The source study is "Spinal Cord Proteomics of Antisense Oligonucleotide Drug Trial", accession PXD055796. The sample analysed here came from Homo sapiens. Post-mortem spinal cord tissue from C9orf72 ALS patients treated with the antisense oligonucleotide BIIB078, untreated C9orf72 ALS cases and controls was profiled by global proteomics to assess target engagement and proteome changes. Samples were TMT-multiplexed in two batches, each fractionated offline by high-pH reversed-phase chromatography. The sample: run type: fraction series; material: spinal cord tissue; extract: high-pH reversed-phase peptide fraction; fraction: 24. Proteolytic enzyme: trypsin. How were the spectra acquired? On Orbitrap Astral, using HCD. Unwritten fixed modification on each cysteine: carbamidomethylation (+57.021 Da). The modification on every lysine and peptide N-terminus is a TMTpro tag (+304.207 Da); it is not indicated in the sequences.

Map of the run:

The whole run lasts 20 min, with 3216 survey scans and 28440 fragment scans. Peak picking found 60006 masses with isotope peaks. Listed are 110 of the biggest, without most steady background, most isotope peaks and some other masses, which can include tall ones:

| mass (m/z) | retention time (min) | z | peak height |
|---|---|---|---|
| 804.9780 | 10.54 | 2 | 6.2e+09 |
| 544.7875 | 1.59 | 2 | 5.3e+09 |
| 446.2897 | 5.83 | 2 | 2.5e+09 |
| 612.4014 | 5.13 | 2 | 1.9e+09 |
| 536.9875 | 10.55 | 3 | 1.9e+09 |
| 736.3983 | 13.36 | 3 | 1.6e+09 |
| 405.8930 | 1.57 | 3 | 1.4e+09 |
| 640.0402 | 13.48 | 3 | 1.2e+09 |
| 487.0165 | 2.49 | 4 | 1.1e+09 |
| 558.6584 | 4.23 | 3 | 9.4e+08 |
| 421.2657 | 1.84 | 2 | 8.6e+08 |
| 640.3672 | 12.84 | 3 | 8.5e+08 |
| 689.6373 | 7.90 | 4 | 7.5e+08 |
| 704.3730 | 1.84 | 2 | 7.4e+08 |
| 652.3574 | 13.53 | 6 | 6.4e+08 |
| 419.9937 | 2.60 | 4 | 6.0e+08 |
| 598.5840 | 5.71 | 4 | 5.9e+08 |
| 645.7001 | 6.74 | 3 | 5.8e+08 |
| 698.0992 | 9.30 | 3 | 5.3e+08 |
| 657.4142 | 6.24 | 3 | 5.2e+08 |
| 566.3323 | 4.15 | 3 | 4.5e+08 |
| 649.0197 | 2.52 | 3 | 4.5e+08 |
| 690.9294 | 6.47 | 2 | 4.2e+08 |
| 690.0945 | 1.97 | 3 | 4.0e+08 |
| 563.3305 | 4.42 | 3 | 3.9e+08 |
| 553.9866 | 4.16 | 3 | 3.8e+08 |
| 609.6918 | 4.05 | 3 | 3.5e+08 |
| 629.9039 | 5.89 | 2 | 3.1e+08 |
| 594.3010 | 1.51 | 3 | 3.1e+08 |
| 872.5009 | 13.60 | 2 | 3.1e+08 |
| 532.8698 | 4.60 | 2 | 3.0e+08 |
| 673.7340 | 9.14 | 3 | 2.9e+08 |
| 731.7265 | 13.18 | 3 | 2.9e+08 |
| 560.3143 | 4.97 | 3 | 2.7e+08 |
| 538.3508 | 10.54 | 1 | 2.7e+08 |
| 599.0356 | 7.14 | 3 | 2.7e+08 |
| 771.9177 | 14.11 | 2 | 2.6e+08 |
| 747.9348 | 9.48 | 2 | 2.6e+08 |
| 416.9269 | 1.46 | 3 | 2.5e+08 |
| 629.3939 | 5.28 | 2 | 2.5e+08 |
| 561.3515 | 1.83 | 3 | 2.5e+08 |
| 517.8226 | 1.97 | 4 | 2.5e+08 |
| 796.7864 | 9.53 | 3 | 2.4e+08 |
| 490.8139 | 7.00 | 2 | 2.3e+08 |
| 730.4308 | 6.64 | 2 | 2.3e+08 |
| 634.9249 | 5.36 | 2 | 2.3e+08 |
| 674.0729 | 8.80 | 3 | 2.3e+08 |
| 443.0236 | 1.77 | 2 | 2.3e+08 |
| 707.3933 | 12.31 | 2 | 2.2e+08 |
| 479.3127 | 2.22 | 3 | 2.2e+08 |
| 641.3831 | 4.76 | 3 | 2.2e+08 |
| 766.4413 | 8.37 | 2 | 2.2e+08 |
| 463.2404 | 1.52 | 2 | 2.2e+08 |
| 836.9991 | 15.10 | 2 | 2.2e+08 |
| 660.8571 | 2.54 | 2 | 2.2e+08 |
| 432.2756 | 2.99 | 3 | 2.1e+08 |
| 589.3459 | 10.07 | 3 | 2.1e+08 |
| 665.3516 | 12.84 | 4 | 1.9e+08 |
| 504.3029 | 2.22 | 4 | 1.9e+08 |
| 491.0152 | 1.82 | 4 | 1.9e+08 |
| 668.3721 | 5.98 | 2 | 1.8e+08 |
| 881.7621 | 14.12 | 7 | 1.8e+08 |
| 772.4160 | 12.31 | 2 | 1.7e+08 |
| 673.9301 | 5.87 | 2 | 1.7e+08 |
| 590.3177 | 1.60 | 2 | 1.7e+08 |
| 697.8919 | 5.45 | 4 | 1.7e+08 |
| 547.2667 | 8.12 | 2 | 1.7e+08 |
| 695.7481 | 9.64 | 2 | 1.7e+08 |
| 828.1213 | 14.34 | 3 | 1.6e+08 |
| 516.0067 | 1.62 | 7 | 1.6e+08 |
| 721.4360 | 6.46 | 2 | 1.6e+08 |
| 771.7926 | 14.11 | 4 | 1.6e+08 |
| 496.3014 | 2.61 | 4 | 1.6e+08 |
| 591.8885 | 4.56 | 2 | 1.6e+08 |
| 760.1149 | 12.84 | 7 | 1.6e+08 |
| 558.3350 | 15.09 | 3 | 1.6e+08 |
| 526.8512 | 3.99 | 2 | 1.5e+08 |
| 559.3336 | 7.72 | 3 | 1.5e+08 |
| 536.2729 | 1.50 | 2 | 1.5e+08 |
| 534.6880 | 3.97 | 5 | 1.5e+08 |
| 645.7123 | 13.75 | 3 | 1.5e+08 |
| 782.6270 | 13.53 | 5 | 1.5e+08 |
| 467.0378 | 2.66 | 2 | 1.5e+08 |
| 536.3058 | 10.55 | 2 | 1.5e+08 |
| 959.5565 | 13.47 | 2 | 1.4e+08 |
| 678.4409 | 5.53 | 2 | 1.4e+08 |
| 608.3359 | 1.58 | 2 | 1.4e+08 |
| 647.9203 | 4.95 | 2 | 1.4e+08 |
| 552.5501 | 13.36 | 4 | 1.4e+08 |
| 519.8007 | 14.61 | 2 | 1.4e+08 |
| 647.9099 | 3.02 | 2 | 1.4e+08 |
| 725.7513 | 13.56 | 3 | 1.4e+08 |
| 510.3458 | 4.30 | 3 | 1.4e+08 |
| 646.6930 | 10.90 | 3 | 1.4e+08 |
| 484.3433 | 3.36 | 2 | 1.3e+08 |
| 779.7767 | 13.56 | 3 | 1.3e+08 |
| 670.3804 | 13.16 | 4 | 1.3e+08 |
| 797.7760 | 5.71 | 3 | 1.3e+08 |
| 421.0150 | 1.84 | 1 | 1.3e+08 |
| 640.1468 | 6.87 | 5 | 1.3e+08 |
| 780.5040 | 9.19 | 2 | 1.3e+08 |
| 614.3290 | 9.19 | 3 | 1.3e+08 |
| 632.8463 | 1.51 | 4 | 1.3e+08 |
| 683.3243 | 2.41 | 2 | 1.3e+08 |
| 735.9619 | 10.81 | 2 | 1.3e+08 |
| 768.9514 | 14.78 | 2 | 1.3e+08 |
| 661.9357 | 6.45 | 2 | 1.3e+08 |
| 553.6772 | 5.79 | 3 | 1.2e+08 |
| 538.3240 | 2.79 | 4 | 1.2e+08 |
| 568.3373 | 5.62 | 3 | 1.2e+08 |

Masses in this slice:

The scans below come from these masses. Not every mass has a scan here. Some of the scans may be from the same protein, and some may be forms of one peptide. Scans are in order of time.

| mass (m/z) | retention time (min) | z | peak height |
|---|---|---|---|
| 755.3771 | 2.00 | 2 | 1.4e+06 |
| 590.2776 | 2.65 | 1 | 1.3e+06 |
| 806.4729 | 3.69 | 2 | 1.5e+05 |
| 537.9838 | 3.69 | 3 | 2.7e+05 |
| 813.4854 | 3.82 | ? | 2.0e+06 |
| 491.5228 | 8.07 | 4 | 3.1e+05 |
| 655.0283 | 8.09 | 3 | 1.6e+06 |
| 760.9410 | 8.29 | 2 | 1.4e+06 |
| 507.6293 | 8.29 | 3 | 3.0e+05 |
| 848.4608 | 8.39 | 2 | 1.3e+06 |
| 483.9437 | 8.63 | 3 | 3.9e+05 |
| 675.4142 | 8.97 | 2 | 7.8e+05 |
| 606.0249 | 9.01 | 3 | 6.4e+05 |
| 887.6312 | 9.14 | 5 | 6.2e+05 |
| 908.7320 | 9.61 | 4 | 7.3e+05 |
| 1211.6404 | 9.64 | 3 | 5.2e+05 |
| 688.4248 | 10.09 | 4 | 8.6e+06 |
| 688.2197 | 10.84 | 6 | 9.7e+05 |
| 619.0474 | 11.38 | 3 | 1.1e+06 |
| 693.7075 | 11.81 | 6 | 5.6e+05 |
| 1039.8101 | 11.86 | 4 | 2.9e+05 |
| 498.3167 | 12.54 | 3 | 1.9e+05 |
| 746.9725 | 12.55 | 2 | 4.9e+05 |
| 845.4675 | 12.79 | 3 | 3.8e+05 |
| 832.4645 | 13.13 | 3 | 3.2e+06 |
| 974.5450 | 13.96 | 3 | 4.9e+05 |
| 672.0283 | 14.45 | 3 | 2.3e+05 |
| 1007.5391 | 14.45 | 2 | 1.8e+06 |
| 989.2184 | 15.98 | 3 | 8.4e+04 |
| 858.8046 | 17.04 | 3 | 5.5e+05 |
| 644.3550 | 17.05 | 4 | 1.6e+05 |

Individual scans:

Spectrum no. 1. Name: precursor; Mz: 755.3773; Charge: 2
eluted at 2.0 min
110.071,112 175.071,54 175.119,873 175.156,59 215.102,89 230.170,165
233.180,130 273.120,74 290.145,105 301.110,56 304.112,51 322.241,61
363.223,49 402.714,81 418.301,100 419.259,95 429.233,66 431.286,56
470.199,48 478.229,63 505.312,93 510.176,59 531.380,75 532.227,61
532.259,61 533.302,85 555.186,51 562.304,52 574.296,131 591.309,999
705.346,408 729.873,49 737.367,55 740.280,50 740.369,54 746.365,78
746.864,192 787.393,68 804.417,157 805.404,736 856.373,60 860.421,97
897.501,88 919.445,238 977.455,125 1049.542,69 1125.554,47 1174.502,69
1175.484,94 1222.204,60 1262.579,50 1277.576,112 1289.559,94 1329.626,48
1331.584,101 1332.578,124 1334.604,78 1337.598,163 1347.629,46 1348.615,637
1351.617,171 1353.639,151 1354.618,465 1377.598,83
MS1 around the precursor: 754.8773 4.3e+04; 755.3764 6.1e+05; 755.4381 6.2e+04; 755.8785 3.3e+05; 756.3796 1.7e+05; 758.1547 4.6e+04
ID: NNGDVDLTSDR
Posterior probability: 99%
Ion assignments:
- 591.309: y5
- 175.119: y1
- 805.404: y7
- 705.346: b4
- 919.445: b6
- 746.864: precursor-NH3 2+
- 804.417: b5
- 977.455: y9
- 290.145: y2
- 419.259: b1
- 505.312: a2
- 215.102: int DV
- 533.302: b2
- 746.365: precursor-H2O 2+
- 273.120: y2-NH3
- 787.393: b5-NH3
- 429.233: int VDLT
- 478.229: y4
- 304.112: int TSD

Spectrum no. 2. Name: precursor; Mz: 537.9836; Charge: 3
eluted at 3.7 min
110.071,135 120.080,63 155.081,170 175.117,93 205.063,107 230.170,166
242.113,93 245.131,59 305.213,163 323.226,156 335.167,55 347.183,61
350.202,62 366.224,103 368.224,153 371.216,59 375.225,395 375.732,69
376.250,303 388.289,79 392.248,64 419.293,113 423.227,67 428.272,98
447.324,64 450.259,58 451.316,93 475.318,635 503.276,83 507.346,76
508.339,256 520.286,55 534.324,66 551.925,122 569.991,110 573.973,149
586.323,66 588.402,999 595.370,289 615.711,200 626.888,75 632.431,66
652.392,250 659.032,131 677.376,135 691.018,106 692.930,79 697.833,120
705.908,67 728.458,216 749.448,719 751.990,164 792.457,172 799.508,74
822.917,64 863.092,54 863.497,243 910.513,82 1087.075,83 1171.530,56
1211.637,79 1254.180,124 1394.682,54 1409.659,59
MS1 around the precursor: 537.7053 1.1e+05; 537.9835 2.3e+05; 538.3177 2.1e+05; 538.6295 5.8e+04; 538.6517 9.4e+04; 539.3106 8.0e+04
ID: AVIM[Oxidation]GAPGSGK
Posterior probability: 99%
Ion assignments:
- 588.402: b3
- 749.448: y5
- 475.318: b2
- 375.225: y5 2+
- 376.250: b1
- 595.370: y3
- 508.339: y2
- 652.392: y4
- 863.497: b6
- 728.458: b5-CH4SO
- 792.457: b5
- 155.081: int PG
- 305.213: tag ion
- 205.063: int M[Oxidation]G
- 366.224: y5-H2O 2+
- 451.316: y1
- 242.113: int PGS
- 447.324: a2

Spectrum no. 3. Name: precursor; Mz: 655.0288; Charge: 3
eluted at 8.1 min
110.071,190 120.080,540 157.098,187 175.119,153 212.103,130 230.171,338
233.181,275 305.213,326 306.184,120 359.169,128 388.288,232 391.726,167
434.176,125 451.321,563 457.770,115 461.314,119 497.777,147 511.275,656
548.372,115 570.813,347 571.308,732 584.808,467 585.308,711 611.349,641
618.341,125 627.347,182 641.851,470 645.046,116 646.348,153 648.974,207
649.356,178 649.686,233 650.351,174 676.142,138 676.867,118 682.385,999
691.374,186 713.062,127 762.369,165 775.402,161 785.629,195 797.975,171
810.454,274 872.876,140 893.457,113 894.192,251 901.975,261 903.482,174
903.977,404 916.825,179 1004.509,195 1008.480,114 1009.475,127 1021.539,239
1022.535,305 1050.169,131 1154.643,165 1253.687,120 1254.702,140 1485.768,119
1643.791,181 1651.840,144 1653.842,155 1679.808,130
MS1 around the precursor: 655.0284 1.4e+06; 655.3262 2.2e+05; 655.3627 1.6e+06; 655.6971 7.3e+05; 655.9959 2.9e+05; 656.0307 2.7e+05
ID: RDSFPNFLACK
Posterior probability: 99%
Ion assignments:
- 682.385: y3
- 511.275: b6 2+
- 611.349: y2
- 451.321: y1
- 120.080: F immonium
- 584.808: b7 2+
- 305.213: tag ion
- 1022.535: b6 M+1
- 810.454: b4
- 1021.539: b6
- 649.686: precursor-NH3 3+ M+1
- 1004.509: b6-NH3
- 649.356: precursor-NH3 3+
- 646.348: b3-NH3
- 359.169: int FPN
- 306.184: y2 2+
- 461.314: b1
- 676.867: b9 2+

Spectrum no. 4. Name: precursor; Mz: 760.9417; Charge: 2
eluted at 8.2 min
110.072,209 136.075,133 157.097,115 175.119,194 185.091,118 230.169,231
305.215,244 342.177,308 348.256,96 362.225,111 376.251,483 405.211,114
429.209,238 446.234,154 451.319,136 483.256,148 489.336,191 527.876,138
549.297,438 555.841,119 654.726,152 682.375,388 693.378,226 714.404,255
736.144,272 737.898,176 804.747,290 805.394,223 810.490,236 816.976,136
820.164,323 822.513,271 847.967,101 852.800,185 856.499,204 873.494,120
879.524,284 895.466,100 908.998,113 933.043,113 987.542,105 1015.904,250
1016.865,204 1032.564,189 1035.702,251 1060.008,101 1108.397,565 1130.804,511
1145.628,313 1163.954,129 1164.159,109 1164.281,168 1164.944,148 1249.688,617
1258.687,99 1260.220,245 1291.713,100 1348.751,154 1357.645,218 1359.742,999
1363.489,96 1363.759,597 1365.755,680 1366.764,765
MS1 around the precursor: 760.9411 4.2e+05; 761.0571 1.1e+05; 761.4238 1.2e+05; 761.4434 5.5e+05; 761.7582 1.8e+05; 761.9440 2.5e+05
ID: AIFSVGPVSPSR
Posterior probability: 99%
Ion assignments:
- 376.251: b1
- 1145.628: y11
- 342.177: y3-NH3
- 879.524: b6
- 305.215: tag ion
- 429.209: y4-NH3
- 175.119: y1
- 489.336: b2
- 446.234: y4
- 348.256: a1

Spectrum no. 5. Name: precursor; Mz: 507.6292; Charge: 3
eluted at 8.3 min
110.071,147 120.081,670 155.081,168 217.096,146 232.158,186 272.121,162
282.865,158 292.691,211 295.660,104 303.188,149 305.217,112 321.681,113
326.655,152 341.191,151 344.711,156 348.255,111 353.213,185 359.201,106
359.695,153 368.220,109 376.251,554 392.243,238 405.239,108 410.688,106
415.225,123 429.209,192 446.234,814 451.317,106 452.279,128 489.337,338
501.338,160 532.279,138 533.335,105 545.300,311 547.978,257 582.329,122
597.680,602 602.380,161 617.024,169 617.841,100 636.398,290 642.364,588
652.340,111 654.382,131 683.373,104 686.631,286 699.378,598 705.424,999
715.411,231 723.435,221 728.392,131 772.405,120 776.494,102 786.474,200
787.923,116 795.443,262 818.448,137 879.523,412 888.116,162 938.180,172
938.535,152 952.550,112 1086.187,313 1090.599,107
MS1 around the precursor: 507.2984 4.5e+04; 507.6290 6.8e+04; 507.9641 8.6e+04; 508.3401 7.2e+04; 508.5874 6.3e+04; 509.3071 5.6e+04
Same neutral mass as scan 4, in a different charge state and at about the same time. Shared peaks include that scan's b1, b2, b6 and y4.
ID: AIFSVGPVSPSR
Posterior probability: 99%
Ion assignments:
- 705.424: b4-H2O
- 446.234: y4
- 120.081: F immonium
- 699.378: y7
- 642.364: y6
- 376.251: b1
- 879.523: b6
- 489.337: b2
- 545.300: y5
- 636.398: b3
- 723.435: b4
- 429.209: y4-NH3
- 155.081: int GP
- 272.121: int SPS
- 341.191: y3-H2O
- 321.681: y6 2+
- 348.255: a1
- 359.201: y3

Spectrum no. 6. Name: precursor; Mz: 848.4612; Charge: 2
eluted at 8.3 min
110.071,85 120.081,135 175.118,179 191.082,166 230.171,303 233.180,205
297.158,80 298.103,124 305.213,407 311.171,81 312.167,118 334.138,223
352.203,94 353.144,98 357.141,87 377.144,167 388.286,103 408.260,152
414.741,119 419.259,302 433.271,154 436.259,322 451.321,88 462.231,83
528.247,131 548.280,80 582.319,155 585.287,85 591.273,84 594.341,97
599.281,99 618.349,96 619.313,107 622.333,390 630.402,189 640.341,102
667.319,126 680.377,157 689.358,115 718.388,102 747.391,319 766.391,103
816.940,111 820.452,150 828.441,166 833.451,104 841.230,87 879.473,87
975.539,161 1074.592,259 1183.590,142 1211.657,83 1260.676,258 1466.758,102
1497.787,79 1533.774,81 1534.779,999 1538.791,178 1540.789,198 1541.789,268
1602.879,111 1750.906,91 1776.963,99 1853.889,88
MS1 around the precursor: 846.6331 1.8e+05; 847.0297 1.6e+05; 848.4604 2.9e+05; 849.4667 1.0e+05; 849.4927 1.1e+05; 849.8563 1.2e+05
ID: MWVTGVVTQGASR
Posterior probability: 99%
Ion assignments:
- 305.213: tag ion
- 622.333: b2
- 436.259: b1
- 1074.592: y11
- 1260.676: y12
- 175.118: y1
- 975.539: y10
- 408.260: a1
- 619.313: y6
- 718.388: y7
- 594.341: a2
- 879.473: b5

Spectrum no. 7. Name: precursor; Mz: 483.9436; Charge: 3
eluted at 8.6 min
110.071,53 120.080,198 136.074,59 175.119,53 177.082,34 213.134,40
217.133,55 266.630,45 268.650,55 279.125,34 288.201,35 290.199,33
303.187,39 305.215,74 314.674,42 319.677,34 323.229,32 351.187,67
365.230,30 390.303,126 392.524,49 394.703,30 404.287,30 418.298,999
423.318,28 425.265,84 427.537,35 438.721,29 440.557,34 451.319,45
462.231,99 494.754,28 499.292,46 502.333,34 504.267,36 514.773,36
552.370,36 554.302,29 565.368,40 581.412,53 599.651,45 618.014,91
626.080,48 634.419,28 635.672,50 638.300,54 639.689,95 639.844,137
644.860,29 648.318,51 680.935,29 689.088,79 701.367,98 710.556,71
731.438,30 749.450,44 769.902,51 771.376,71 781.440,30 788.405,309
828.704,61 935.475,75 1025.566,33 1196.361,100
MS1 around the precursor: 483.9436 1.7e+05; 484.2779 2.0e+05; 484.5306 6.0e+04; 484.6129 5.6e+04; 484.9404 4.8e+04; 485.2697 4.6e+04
ID: LPFSFEHIR
Posterior probability: 99%
Ion assignments:
- 418.298: b1
- 788.405: y6
- 120.080: F immonium
- 390.303: a1
- 701.367: y5
- 425.265: y3
- 935.475: y7
- 305.215: tag ion
- 771.376: y6-NH3
- 351.187: y5 2+
- 268.650: y4-H2O 2+
- 110.071: H immonium
- 175.119: y1
- 749.450: b4
- 213.134: y3 2+
- 288.201: y2
- 1025.566: b6
- 731.438: b4-H2O
- 394.703: y6 2+
- 554.302: y4
- 634.419: a3

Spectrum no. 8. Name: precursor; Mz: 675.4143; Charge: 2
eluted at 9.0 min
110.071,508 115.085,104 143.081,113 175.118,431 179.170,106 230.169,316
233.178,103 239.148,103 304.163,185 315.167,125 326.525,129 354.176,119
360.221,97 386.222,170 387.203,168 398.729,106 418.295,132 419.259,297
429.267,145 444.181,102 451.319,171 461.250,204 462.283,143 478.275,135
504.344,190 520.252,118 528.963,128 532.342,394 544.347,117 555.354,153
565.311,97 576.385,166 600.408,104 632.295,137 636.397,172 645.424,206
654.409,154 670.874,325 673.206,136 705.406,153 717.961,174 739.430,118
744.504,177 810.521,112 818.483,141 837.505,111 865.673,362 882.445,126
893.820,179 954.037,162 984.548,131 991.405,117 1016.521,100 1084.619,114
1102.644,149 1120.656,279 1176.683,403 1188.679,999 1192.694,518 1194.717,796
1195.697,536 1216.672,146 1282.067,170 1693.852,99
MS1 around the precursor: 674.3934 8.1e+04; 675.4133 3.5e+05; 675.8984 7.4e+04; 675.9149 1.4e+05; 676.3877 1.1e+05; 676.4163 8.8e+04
ID: NIIVQFGVR
Posterior probability: 99%
Ion assignments:
- 175.118: y1
- 532.342: b2
- 419.259: b1
- 645.424: b3
- 461.250: y4-NH3
- 504.344: a2
- 744.504: b4
- 705.406: y6
- 818.483: y7
- 478.275: y4

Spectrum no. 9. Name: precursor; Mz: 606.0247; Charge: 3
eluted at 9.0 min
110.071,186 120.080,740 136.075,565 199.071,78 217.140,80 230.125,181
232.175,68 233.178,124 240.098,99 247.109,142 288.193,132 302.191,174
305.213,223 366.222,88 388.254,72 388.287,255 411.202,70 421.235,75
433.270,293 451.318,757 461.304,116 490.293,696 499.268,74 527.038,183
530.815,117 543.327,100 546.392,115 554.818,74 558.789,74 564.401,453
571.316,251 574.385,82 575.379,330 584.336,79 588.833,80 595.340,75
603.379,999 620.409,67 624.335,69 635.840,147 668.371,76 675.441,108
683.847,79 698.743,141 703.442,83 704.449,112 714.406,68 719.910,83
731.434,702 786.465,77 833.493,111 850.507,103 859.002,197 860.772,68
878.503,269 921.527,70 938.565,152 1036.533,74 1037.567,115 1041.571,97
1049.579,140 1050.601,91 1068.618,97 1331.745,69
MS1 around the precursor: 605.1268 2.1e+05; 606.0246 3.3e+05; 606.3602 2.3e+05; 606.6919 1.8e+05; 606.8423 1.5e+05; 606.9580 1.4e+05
ID: QGIQFYT[Dehydrated]QLK
Posterior probability: 90%
Ion assignments:
- 603.379: b3
- 451.318: y1
- 120.080: F immonium
- 731.434: b4
- 490.293: b2
- 136.075: Y immonium
- 564.401: y2
- 575.379: a3
- 433.270: b1
- 878.503: b5
- 305.213: tag ion
- 938.565: y5
- 247.109: int YT[Dehydrated]
- 546.392: y2-H2O
- 675.441: y3-NH3
- 850.507: a5
- 543.327: y6 2+
- 1041.571: b6
- 1068.618: y6-NH3
- 703.442: a4
- 388.254: y4 2+
- 921.527: y5-NH3
- 714.406: b4-NH3

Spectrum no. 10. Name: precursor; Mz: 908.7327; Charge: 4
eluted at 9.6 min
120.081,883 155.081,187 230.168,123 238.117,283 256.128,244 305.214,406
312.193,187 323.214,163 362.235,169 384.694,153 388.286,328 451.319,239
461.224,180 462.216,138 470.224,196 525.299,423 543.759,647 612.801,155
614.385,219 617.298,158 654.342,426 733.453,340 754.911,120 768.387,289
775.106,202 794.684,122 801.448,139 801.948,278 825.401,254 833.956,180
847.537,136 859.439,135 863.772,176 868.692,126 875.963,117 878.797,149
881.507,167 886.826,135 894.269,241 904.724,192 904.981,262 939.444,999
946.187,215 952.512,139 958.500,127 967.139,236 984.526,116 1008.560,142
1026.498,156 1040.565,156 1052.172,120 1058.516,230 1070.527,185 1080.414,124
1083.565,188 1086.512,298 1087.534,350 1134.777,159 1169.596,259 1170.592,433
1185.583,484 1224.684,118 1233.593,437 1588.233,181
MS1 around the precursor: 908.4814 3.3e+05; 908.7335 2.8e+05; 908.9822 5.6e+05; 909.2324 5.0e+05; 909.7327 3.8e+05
ID: GYENGNFVGPTIISNVKPNM[Oxidation]TCYK
Posterior probability: 90%
Ion assignments:
- 939.444: b6
- 120.081: F immonium
- 1185.583: b8
- 1233.593: y7
- 654.342: b3
- 525.299: b2
- 305.214: tag ion
- 733.453: int SNVK
- 1086.512: b7
- 768.387: b4
- 238.117: int GPT-H2O
- 1169.596: y7-CH4SO
- 825.401: b5
- 256.128: int GPT
- 451.319: y1
- 1058.516: a7
- 614.385: y2
- 312.193: int PTI
- 362.235: b1
- 617.298: y7 2+
- 958.500: y5-CH4SO

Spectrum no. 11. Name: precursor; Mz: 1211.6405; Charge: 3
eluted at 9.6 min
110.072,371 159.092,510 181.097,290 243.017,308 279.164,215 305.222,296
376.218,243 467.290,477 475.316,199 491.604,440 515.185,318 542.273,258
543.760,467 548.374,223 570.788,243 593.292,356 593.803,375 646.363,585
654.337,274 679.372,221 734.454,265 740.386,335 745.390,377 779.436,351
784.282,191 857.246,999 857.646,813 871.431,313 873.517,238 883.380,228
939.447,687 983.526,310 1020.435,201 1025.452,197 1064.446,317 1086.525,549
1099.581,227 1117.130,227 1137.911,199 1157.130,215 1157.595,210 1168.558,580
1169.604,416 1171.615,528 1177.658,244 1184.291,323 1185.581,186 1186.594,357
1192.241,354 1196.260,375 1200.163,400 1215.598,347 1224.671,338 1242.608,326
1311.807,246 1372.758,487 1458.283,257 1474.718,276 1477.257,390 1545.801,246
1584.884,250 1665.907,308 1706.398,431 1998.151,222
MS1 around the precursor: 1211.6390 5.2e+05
ID: GYENGNFVGPTIISNVKPNM[Oxidation]TCYK at M+1
Posterior probability: 85%
Ion assignments:
- 939.447: b6
- 1168.558: b8-NH3
- 1086.525: b7
- 1200.163: b17 2+
- 1186.594: b8 M+1
- 1215.598: y7-H2O
- 1242.608: b9
- 983.526: y11 2+
- 1665.907: y8
- 654.337: b3
- 1545.801: y22-NH3 2+
- 1157.595: a8
- 1185.581: b8

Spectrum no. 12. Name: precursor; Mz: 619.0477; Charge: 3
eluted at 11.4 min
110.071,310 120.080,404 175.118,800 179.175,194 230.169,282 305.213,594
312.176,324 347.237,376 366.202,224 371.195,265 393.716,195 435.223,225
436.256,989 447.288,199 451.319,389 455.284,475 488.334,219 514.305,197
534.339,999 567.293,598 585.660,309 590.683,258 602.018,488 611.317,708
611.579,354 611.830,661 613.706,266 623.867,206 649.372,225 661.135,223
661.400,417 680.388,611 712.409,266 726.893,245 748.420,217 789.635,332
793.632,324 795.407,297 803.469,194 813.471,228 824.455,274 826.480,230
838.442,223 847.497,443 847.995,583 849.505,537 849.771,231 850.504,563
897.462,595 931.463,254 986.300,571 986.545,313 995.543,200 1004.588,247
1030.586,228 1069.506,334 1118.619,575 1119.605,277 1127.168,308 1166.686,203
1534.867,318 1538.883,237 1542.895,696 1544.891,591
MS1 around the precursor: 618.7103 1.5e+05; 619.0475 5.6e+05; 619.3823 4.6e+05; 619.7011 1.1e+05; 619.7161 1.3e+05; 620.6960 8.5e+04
ID: KGDLALDVLFR
Posterior probability: 99%
Ion assignments:
- 534.339: y4
- 175.118: y1
- 305.213: tag ion
- 1118.619: y10
- 455.284: b3 2+
- 661.400: b7 2+
- 120.080: F immonium
- 649.372: y5

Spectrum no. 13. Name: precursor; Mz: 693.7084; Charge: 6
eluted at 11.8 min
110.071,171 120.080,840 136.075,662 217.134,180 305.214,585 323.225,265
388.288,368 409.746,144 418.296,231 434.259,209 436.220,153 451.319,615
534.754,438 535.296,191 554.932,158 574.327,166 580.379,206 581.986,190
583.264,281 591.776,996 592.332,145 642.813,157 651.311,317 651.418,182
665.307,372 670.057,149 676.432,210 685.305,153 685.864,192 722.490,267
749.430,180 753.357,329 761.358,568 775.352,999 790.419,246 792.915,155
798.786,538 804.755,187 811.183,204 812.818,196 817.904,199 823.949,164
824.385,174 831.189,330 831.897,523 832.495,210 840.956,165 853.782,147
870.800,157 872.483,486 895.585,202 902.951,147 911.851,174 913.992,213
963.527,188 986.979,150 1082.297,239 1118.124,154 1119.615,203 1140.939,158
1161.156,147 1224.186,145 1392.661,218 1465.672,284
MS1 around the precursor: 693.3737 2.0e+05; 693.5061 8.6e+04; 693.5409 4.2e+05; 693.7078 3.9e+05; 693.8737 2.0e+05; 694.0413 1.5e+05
ID: EYHYGNNFGYIVAFKPFDGEEWKK at M+2
Posterior probability: 90%
Ion assignments:
- 775.352: b10 2+
- 591.776: b7 2+
- 120.080: F immonium
- 136.075: Y immonium
- 451.319: y1
- 305.214: tag ion
- 798.786: y12 3+
- 831.897: b11 2+
- 872.483: y9 2+
- 534.754: b6 2+
- 665.307: b8 2+
- 583.264: b7-NH3 2+
- 434.259: b1
- 580.379: int FK
- 581.986: y9 3+
- 804.755: b15 3+
- 110.071: H immonium
- 823.949: y8 2+
- 685.305: b9-NH3 2+

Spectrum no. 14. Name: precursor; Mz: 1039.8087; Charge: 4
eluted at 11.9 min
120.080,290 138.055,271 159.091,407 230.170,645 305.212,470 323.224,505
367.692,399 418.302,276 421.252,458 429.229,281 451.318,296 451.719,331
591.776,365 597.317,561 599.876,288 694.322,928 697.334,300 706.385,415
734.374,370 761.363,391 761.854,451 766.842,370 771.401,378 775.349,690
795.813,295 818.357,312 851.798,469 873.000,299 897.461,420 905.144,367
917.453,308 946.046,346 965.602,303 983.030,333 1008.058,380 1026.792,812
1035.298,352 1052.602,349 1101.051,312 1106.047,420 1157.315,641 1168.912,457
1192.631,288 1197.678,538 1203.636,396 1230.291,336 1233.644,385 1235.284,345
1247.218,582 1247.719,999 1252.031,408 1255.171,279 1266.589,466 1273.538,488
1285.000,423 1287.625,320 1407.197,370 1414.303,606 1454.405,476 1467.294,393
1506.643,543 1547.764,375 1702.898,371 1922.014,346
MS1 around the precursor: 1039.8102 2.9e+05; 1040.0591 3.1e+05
ID: EYHYGNNFGYIVAFKPFDGEEWKK at M+1
Posterior probability: 90%
Ion assignments:
- 1247.719: y13 2+ M+1
- 775.349: b10 2+
- 1247.218: y13 2+
- 597.317: b2
- 1197.678: y12 2+
- 305.212: tag ion
- 706.385: a3
- 159.091: W immonium
- 367.692: b3 2+
- 1702.898: y21-NH3 2+
- 734.374: b3
- 766.842: b10-NH3 2+
- 591.776: b7 2+
- 1035.298: precursor-NH3 4+
- 451.318: y1
- 120.080: F immonium
- 599.876: y4 2+
- 1255.171: b16 2+

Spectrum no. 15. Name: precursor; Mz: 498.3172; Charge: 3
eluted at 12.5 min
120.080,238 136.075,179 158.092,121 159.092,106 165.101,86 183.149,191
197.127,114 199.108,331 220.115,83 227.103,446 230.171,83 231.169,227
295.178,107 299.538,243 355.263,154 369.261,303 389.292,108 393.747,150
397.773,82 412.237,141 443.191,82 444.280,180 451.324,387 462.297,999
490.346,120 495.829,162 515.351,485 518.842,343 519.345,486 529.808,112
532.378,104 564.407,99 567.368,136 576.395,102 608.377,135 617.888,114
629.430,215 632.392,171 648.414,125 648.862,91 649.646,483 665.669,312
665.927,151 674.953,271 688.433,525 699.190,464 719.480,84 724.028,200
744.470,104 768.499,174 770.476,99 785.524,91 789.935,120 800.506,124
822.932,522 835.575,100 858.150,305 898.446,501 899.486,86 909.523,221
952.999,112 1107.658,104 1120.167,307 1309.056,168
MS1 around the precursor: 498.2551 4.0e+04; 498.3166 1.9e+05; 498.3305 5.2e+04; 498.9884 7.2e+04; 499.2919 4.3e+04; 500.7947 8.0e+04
ID: KWLPELV
Posterior probability: 95%
Ion assignments:
- 462.297: b2 2+
- 688.433: b6 2+
- 518.842: b3 2+
- 369.261: b1 2+
- 231.169: y2
- 567.368: b4 2+
- 159.092: W immonium

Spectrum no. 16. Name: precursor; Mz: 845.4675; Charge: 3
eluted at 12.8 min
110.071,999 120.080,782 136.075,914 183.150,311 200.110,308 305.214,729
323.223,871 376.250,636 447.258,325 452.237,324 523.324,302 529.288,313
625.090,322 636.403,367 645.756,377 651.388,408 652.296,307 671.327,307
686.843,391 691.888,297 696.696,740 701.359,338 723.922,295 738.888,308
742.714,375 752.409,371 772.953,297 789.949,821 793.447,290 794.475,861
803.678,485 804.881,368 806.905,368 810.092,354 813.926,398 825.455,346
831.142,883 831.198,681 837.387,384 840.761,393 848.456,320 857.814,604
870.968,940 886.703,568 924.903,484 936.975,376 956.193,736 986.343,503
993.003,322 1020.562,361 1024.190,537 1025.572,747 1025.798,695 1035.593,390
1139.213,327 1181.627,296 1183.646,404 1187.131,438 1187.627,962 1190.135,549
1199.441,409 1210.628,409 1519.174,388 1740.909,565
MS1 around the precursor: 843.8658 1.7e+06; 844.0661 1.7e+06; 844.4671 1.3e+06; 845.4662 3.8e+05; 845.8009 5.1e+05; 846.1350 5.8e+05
ID: no confident match

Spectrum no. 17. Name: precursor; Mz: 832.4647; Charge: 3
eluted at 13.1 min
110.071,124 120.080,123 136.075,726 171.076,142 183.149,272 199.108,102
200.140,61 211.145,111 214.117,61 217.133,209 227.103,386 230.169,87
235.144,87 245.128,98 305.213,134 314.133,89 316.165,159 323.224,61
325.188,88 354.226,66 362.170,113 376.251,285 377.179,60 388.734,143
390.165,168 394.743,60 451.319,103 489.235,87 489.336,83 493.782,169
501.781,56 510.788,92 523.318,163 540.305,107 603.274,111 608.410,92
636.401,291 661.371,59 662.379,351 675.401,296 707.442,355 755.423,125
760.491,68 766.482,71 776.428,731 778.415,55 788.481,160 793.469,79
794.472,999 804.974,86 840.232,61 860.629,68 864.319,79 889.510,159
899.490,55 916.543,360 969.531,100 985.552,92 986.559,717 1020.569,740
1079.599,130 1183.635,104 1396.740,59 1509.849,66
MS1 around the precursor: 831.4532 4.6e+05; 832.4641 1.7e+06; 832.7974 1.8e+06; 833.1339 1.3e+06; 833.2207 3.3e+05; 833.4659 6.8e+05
ID: AFLASPEYVNLPINGN[Ammonia-loss]GK
Posterior probability: 70%
Ion assignments:
- 794.472: b5
- 1020.569: b7
- 776.428: y5
- 136.075: Y immonium
- 986.559: y7
- 227.103: int PE
- 707.442: b4
- 662.379: y4
- 636.401: b3
- 376.251: b1
- 183.149: int LP-CO
- 493.782: y7 2+
- 390.165: int PEY
- 523.318: b2
- 889.510: y6
- 305.213: tag ion
- 120.080: F immonium
- 211.145: int LP
- 603.274: int PEYVN
- 1183.635: b8
- 451.319: y1
- 199.108: int PE-CO
- 969.531: y7-NH3
- 608.410: a3
- 314.133: int SPE
- 325.188: int NLP
- 489.235: int PEYV
- 766.482: a5
- 214.117: int VN
- 377.179: int YVN
- 1396.740: b10

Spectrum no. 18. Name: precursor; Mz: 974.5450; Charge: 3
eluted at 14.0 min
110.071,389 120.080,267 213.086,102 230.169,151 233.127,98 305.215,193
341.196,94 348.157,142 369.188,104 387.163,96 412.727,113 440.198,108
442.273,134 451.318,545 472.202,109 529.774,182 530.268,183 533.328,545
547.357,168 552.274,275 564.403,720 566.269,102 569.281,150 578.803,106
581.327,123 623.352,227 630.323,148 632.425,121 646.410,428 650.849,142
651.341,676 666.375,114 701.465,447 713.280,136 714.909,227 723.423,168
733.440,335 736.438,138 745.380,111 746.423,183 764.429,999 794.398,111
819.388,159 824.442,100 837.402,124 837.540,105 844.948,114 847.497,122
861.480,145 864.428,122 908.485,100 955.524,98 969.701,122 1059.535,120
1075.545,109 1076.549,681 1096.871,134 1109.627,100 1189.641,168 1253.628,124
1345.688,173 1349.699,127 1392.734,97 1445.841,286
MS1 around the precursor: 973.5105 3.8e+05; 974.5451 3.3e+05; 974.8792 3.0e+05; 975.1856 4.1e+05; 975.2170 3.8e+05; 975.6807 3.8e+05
ID: LDLSNNDISSLPYSLGNLHLK
Posterior probability: 99%
Ion assignments:
- 564.403: y2
- 1076.549: b7
- 451.318: y1
- 533.328: b2
- 701.465: y3
- 646.410: b3
- 110.071: H immonium
- 733.440: b4
- 1445.841: y10
- 714.909: y10-NH3 2+
- 305.215: tag ion
- 1345.688: b10-H2O
- 723.423: y10 2+
- 1189.641: b8
- 348.157: int PYS
- 847.497: b5
- 1059.535: b7-NH3
- 666.375: y9-NH3 2+

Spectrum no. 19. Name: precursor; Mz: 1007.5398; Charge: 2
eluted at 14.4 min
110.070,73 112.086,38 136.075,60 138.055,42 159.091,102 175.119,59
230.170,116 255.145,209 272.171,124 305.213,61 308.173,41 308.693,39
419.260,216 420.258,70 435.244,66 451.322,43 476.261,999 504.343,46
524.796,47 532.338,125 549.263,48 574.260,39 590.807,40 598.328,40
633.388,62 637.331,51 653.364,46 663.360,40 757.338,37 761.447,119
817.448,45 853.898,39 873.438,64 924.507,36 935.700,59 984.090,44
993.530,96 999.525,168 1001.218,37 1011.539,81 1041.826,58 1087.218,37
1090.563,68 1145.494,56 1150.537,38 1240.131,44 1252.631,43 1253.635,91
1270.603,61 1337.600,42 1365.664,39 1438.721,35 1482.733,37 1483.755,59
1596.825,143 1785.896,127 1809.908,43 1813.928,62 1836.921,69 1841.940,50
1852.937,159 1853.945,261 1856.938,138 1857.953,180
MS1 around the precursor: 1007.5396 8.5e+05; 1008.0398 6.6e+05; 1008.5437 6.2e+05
ID: NLTQYSWLLDGFPR
Posterior probability: 99%
Ion assignments:
- 476.261: y4
- 419.260: b1
- 255.145: y2-NH3
- 532.338: b2
- 272.171: y2
- 761.447: b4
- 159.091: W immonium
- 993.530: b6-H2O
- 1253.635: y10
- 1011.539: b6
- 1090.563: y9
- 633.388: b3
- 305.213: tag ion
- 136.075: Y immonium
- 175.119: y1
- 504.343: a2
- 817.448: y7
- 574.260: y5-NH3
- 112.086: R-NH3 immonium
- 1482.733: y12
- 924.507: b5

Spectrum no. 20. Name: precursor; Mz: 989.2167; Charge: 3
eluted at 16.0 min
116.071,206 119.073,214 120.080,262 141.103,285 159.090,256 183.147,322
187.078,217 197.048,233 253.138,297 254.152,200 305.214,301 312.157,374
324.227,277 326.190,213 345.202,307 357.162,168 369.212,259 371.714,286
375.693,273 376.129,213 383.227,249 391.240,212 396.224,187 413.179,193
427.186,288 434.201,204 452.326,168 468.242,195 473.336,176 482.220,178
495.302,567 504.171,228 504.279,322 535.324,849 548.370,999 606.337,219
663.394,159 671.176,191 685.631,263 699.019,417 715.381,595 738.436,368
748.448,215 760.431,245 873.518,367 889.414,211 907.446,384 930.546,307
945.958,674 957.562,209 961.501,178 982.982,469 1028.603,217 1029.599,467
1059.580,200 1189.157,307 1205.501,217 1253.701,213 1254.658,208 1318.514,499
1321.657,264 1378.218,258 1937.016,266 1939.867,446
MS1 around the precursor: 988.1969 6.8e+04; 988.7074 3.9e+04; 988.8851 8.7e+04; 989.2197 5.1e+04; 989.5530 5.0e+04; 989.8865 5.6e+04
ID: MVPGALGVPADLAPVDVEFSFPK at M+1
Posterior probability: 70%
Ion assignments:
- 548.370: y2
- 535.324: b2
- 1029.599: b8
- 873.518: b6
- 930.546: b7
- 305.214: tag ion
- 120.080: F immonium
- 383.227: y4-NH3 2+
- 760.431: b5
- 1254.658: y8-H2O
- 254.152: int VPG
- 468.242: int PADLA
- 396.224: int PGALG

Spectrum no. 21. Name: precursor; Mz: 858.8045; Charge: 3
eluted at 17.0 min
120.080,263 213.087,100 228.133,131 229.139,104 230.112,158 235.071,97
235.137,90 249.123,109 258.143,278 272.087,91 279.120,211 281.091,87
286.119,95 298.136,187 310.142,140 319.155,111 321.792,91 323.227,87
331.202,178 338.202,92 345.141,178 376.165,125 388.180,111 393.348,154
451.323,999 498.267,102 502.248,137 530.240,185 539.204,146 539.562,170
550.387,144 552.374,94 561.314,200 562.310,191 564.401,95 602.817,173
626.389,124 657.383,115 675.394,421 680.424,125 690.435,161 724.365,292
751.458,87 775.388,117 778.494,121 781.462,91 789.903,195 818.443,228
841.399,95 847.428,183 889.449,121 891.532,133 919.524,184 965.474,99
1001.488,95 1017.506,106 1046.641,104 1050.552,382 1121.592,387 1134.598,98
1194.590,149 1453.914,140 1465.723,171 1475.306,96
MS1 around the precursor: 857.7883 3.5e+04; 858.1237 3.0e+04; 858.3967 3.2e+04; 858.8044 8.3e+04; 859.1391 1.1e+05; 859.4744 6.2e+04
ID: QELPFMATENIIMAMVK
Posterior probability: 99%
Ion assignments:
- 451.323: y1
- 675.394: b3
- 1121.592: b7
- 1050.552: b6
- 120.080: F immonium
- 562.310: b2
- 919.524: b5
- 345.141: int TEN
- 1465.723: b10
- 550.387: y2
- 376.165: int PFM
- 657.383: b3-H2O

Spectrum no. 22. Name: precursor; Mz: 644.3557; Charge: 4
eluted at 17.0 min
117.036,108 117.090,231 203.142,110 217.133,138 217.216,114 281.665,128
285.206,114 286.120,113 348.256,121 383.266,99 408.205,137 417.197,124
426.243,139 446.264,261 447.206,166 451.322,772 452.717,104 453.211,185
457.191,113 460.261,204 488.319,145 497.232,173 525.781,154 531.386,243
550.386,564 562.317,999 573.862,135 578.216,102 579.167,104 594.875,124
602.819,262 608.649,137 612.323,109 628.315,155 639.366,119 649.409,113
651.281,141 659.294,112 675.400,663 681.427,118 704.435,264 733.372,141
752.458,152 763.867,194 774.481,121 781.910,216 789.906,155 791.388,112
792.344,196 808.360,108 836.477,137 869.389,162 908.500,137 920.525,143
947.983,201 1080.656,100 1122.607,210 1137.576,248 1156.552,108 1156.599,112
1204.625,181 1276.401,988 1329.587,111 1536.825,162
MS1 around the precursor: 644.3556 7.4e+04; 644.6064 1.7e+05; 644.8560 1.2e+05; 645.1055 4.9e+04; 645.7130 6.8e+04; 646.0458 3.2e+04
Same neutral mass as scan 21, at another charge and at about the same time. Recurring here: scan 21's b2, b3, y1 and y2.
ID: QELPFMATENIIMAMVK
Posterior probability: 90%
Ion assignments:
- 562.317: b2
- 451.322: y1
- 675.400: b3
- 550.386: y2
- 1204.625: b8-H2O
- 447.206: int PFMA
- 752.458: y4
- 681.427: y3

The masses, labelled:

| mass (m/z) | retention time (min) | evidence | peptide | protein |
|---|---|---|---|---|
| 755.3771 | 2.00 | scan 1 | NNGDVDLTSDR | CNTN1 |
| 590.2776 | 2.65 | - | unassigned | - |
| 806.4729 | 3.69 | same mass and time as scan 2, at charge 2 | AVIM[Oxidation]GAPGSGK | AK3 |
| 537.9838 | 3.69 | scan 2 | AVIM[Oxidation]GAPGSGK | AK3 |
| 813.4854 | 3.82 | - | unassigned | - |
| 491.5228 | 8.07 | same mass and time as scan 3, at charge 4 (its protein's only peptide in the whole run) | RDSFPNFLACK | NDUFB7 (rests on one peptide) |
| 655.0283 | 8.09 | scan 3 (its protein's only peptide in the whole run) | RDSFPNFLACK | NDUFB7 (rests on one peptide) |
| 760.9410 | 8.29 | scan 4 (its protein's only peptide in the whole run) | AIFSVGPVSPSR | LILRB1 (or a close relative) (rests on one peptide) |
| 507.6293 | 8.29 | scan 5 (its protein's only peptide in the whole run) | AIFSVGPVSPSR | LILRB1 (or a close relative) (rests on one peptide) |
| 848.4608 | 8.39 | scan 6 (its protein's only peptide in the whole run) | MWVTGVVTQGASR | MFGE8 (rests on one peptide) |
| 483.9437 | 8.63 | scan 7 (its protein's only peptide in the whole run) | LPFSFEHIR | ATP6V0A1 (rests on one peptide) |
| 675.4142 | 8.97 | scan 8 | NIIVQFGVR | CNOT1 |
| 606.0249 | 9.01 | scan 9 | QGIQFYT[Dehydrated]QLK | ALDH6A1 |
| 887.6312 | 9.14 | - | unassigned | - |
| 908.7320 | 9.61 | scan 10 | GYENGNFVGPTIISNVKPNM[Oxidation]TCYK | ALDH6A1 |
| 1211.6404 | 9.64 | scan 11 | GYENGNFVGPTIISNVKPNM[Oxidation]TCYK at M+1 | ALDH6A1 |
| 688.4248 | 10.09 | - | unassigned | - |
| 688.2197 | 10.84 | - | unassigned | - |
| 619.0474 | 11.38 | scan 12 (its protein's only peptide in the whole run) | KGDLALDVLFR | CARD8 (rests on one peptide) |
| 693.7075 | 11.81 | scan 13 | EYHYGNNFGYIVAFKPFDGEEWKK at M+2 | CNTN1 |
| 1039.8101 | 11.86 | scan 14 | EYHYGNNFGYIVAFKPFDGEEWKK at M+1 | CNTN1 |
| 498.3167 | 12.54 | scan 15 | KWLPELV | ALDH6A1 |
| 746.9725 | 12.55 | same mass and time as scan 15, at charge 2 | KWLPELV | ALDH6A1 |
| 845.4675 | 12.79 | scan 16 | unassigned | - |
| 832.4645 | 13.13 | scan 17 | AFLASPEYVNLPINGN[Ammonia-loss]GK (uncertain) | GSTP1, if the peptide is right |
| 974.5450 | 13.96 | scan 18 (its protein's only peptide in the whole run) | LDLSNNDISSLPYSLGNLHLK | LRRC40 (rests on one peptide) |
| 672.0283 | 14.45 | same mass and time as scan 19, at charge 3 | NLTQYSWLLDGFPR | AK3 |
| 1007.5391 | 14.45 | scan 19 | NLTQYSWLLDGFPR | AK3 |
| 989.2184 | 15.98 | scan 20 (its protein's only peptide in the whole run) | MVPGALGVPADLAPVDVEFSFPK at M+1 (uncertain) | PRX, if the peptide is right (rests on one peptide) |
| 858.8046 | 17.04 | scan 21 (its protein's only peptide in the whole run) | QELPFMATENIIMAMVK | ADSL (rests on one peptide) |
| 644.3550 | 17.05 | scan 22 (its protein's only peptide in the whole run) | QELPFMATENIIMAMVK | ADSL (rests on one peptide) |

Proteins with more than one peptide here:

- Scans 1, 13 and 14: 2 peptides of Contactin-1 (CNTN1, Q12860). These scans cover residues 80-90 and 733-756 of its 1018 residues.
- Scans 2 and 19: 2 peptides of GTP:AMP phosphotransferase AK3, mitochondrial (AK3, Q9UIJ7). These scans cover residues 10-20 and 81-94 of its 227 residues.
- Scans 9, 10, 11 and 15: 3 peptides of Methylmalonate-semialdehyde/malonate-semialdehyde dehydrogenase [acylating], mitochondrial (ALDH6A1, Q02252). These scans cover residues 331-337, 392-415 and 501-510 of its 535 residues.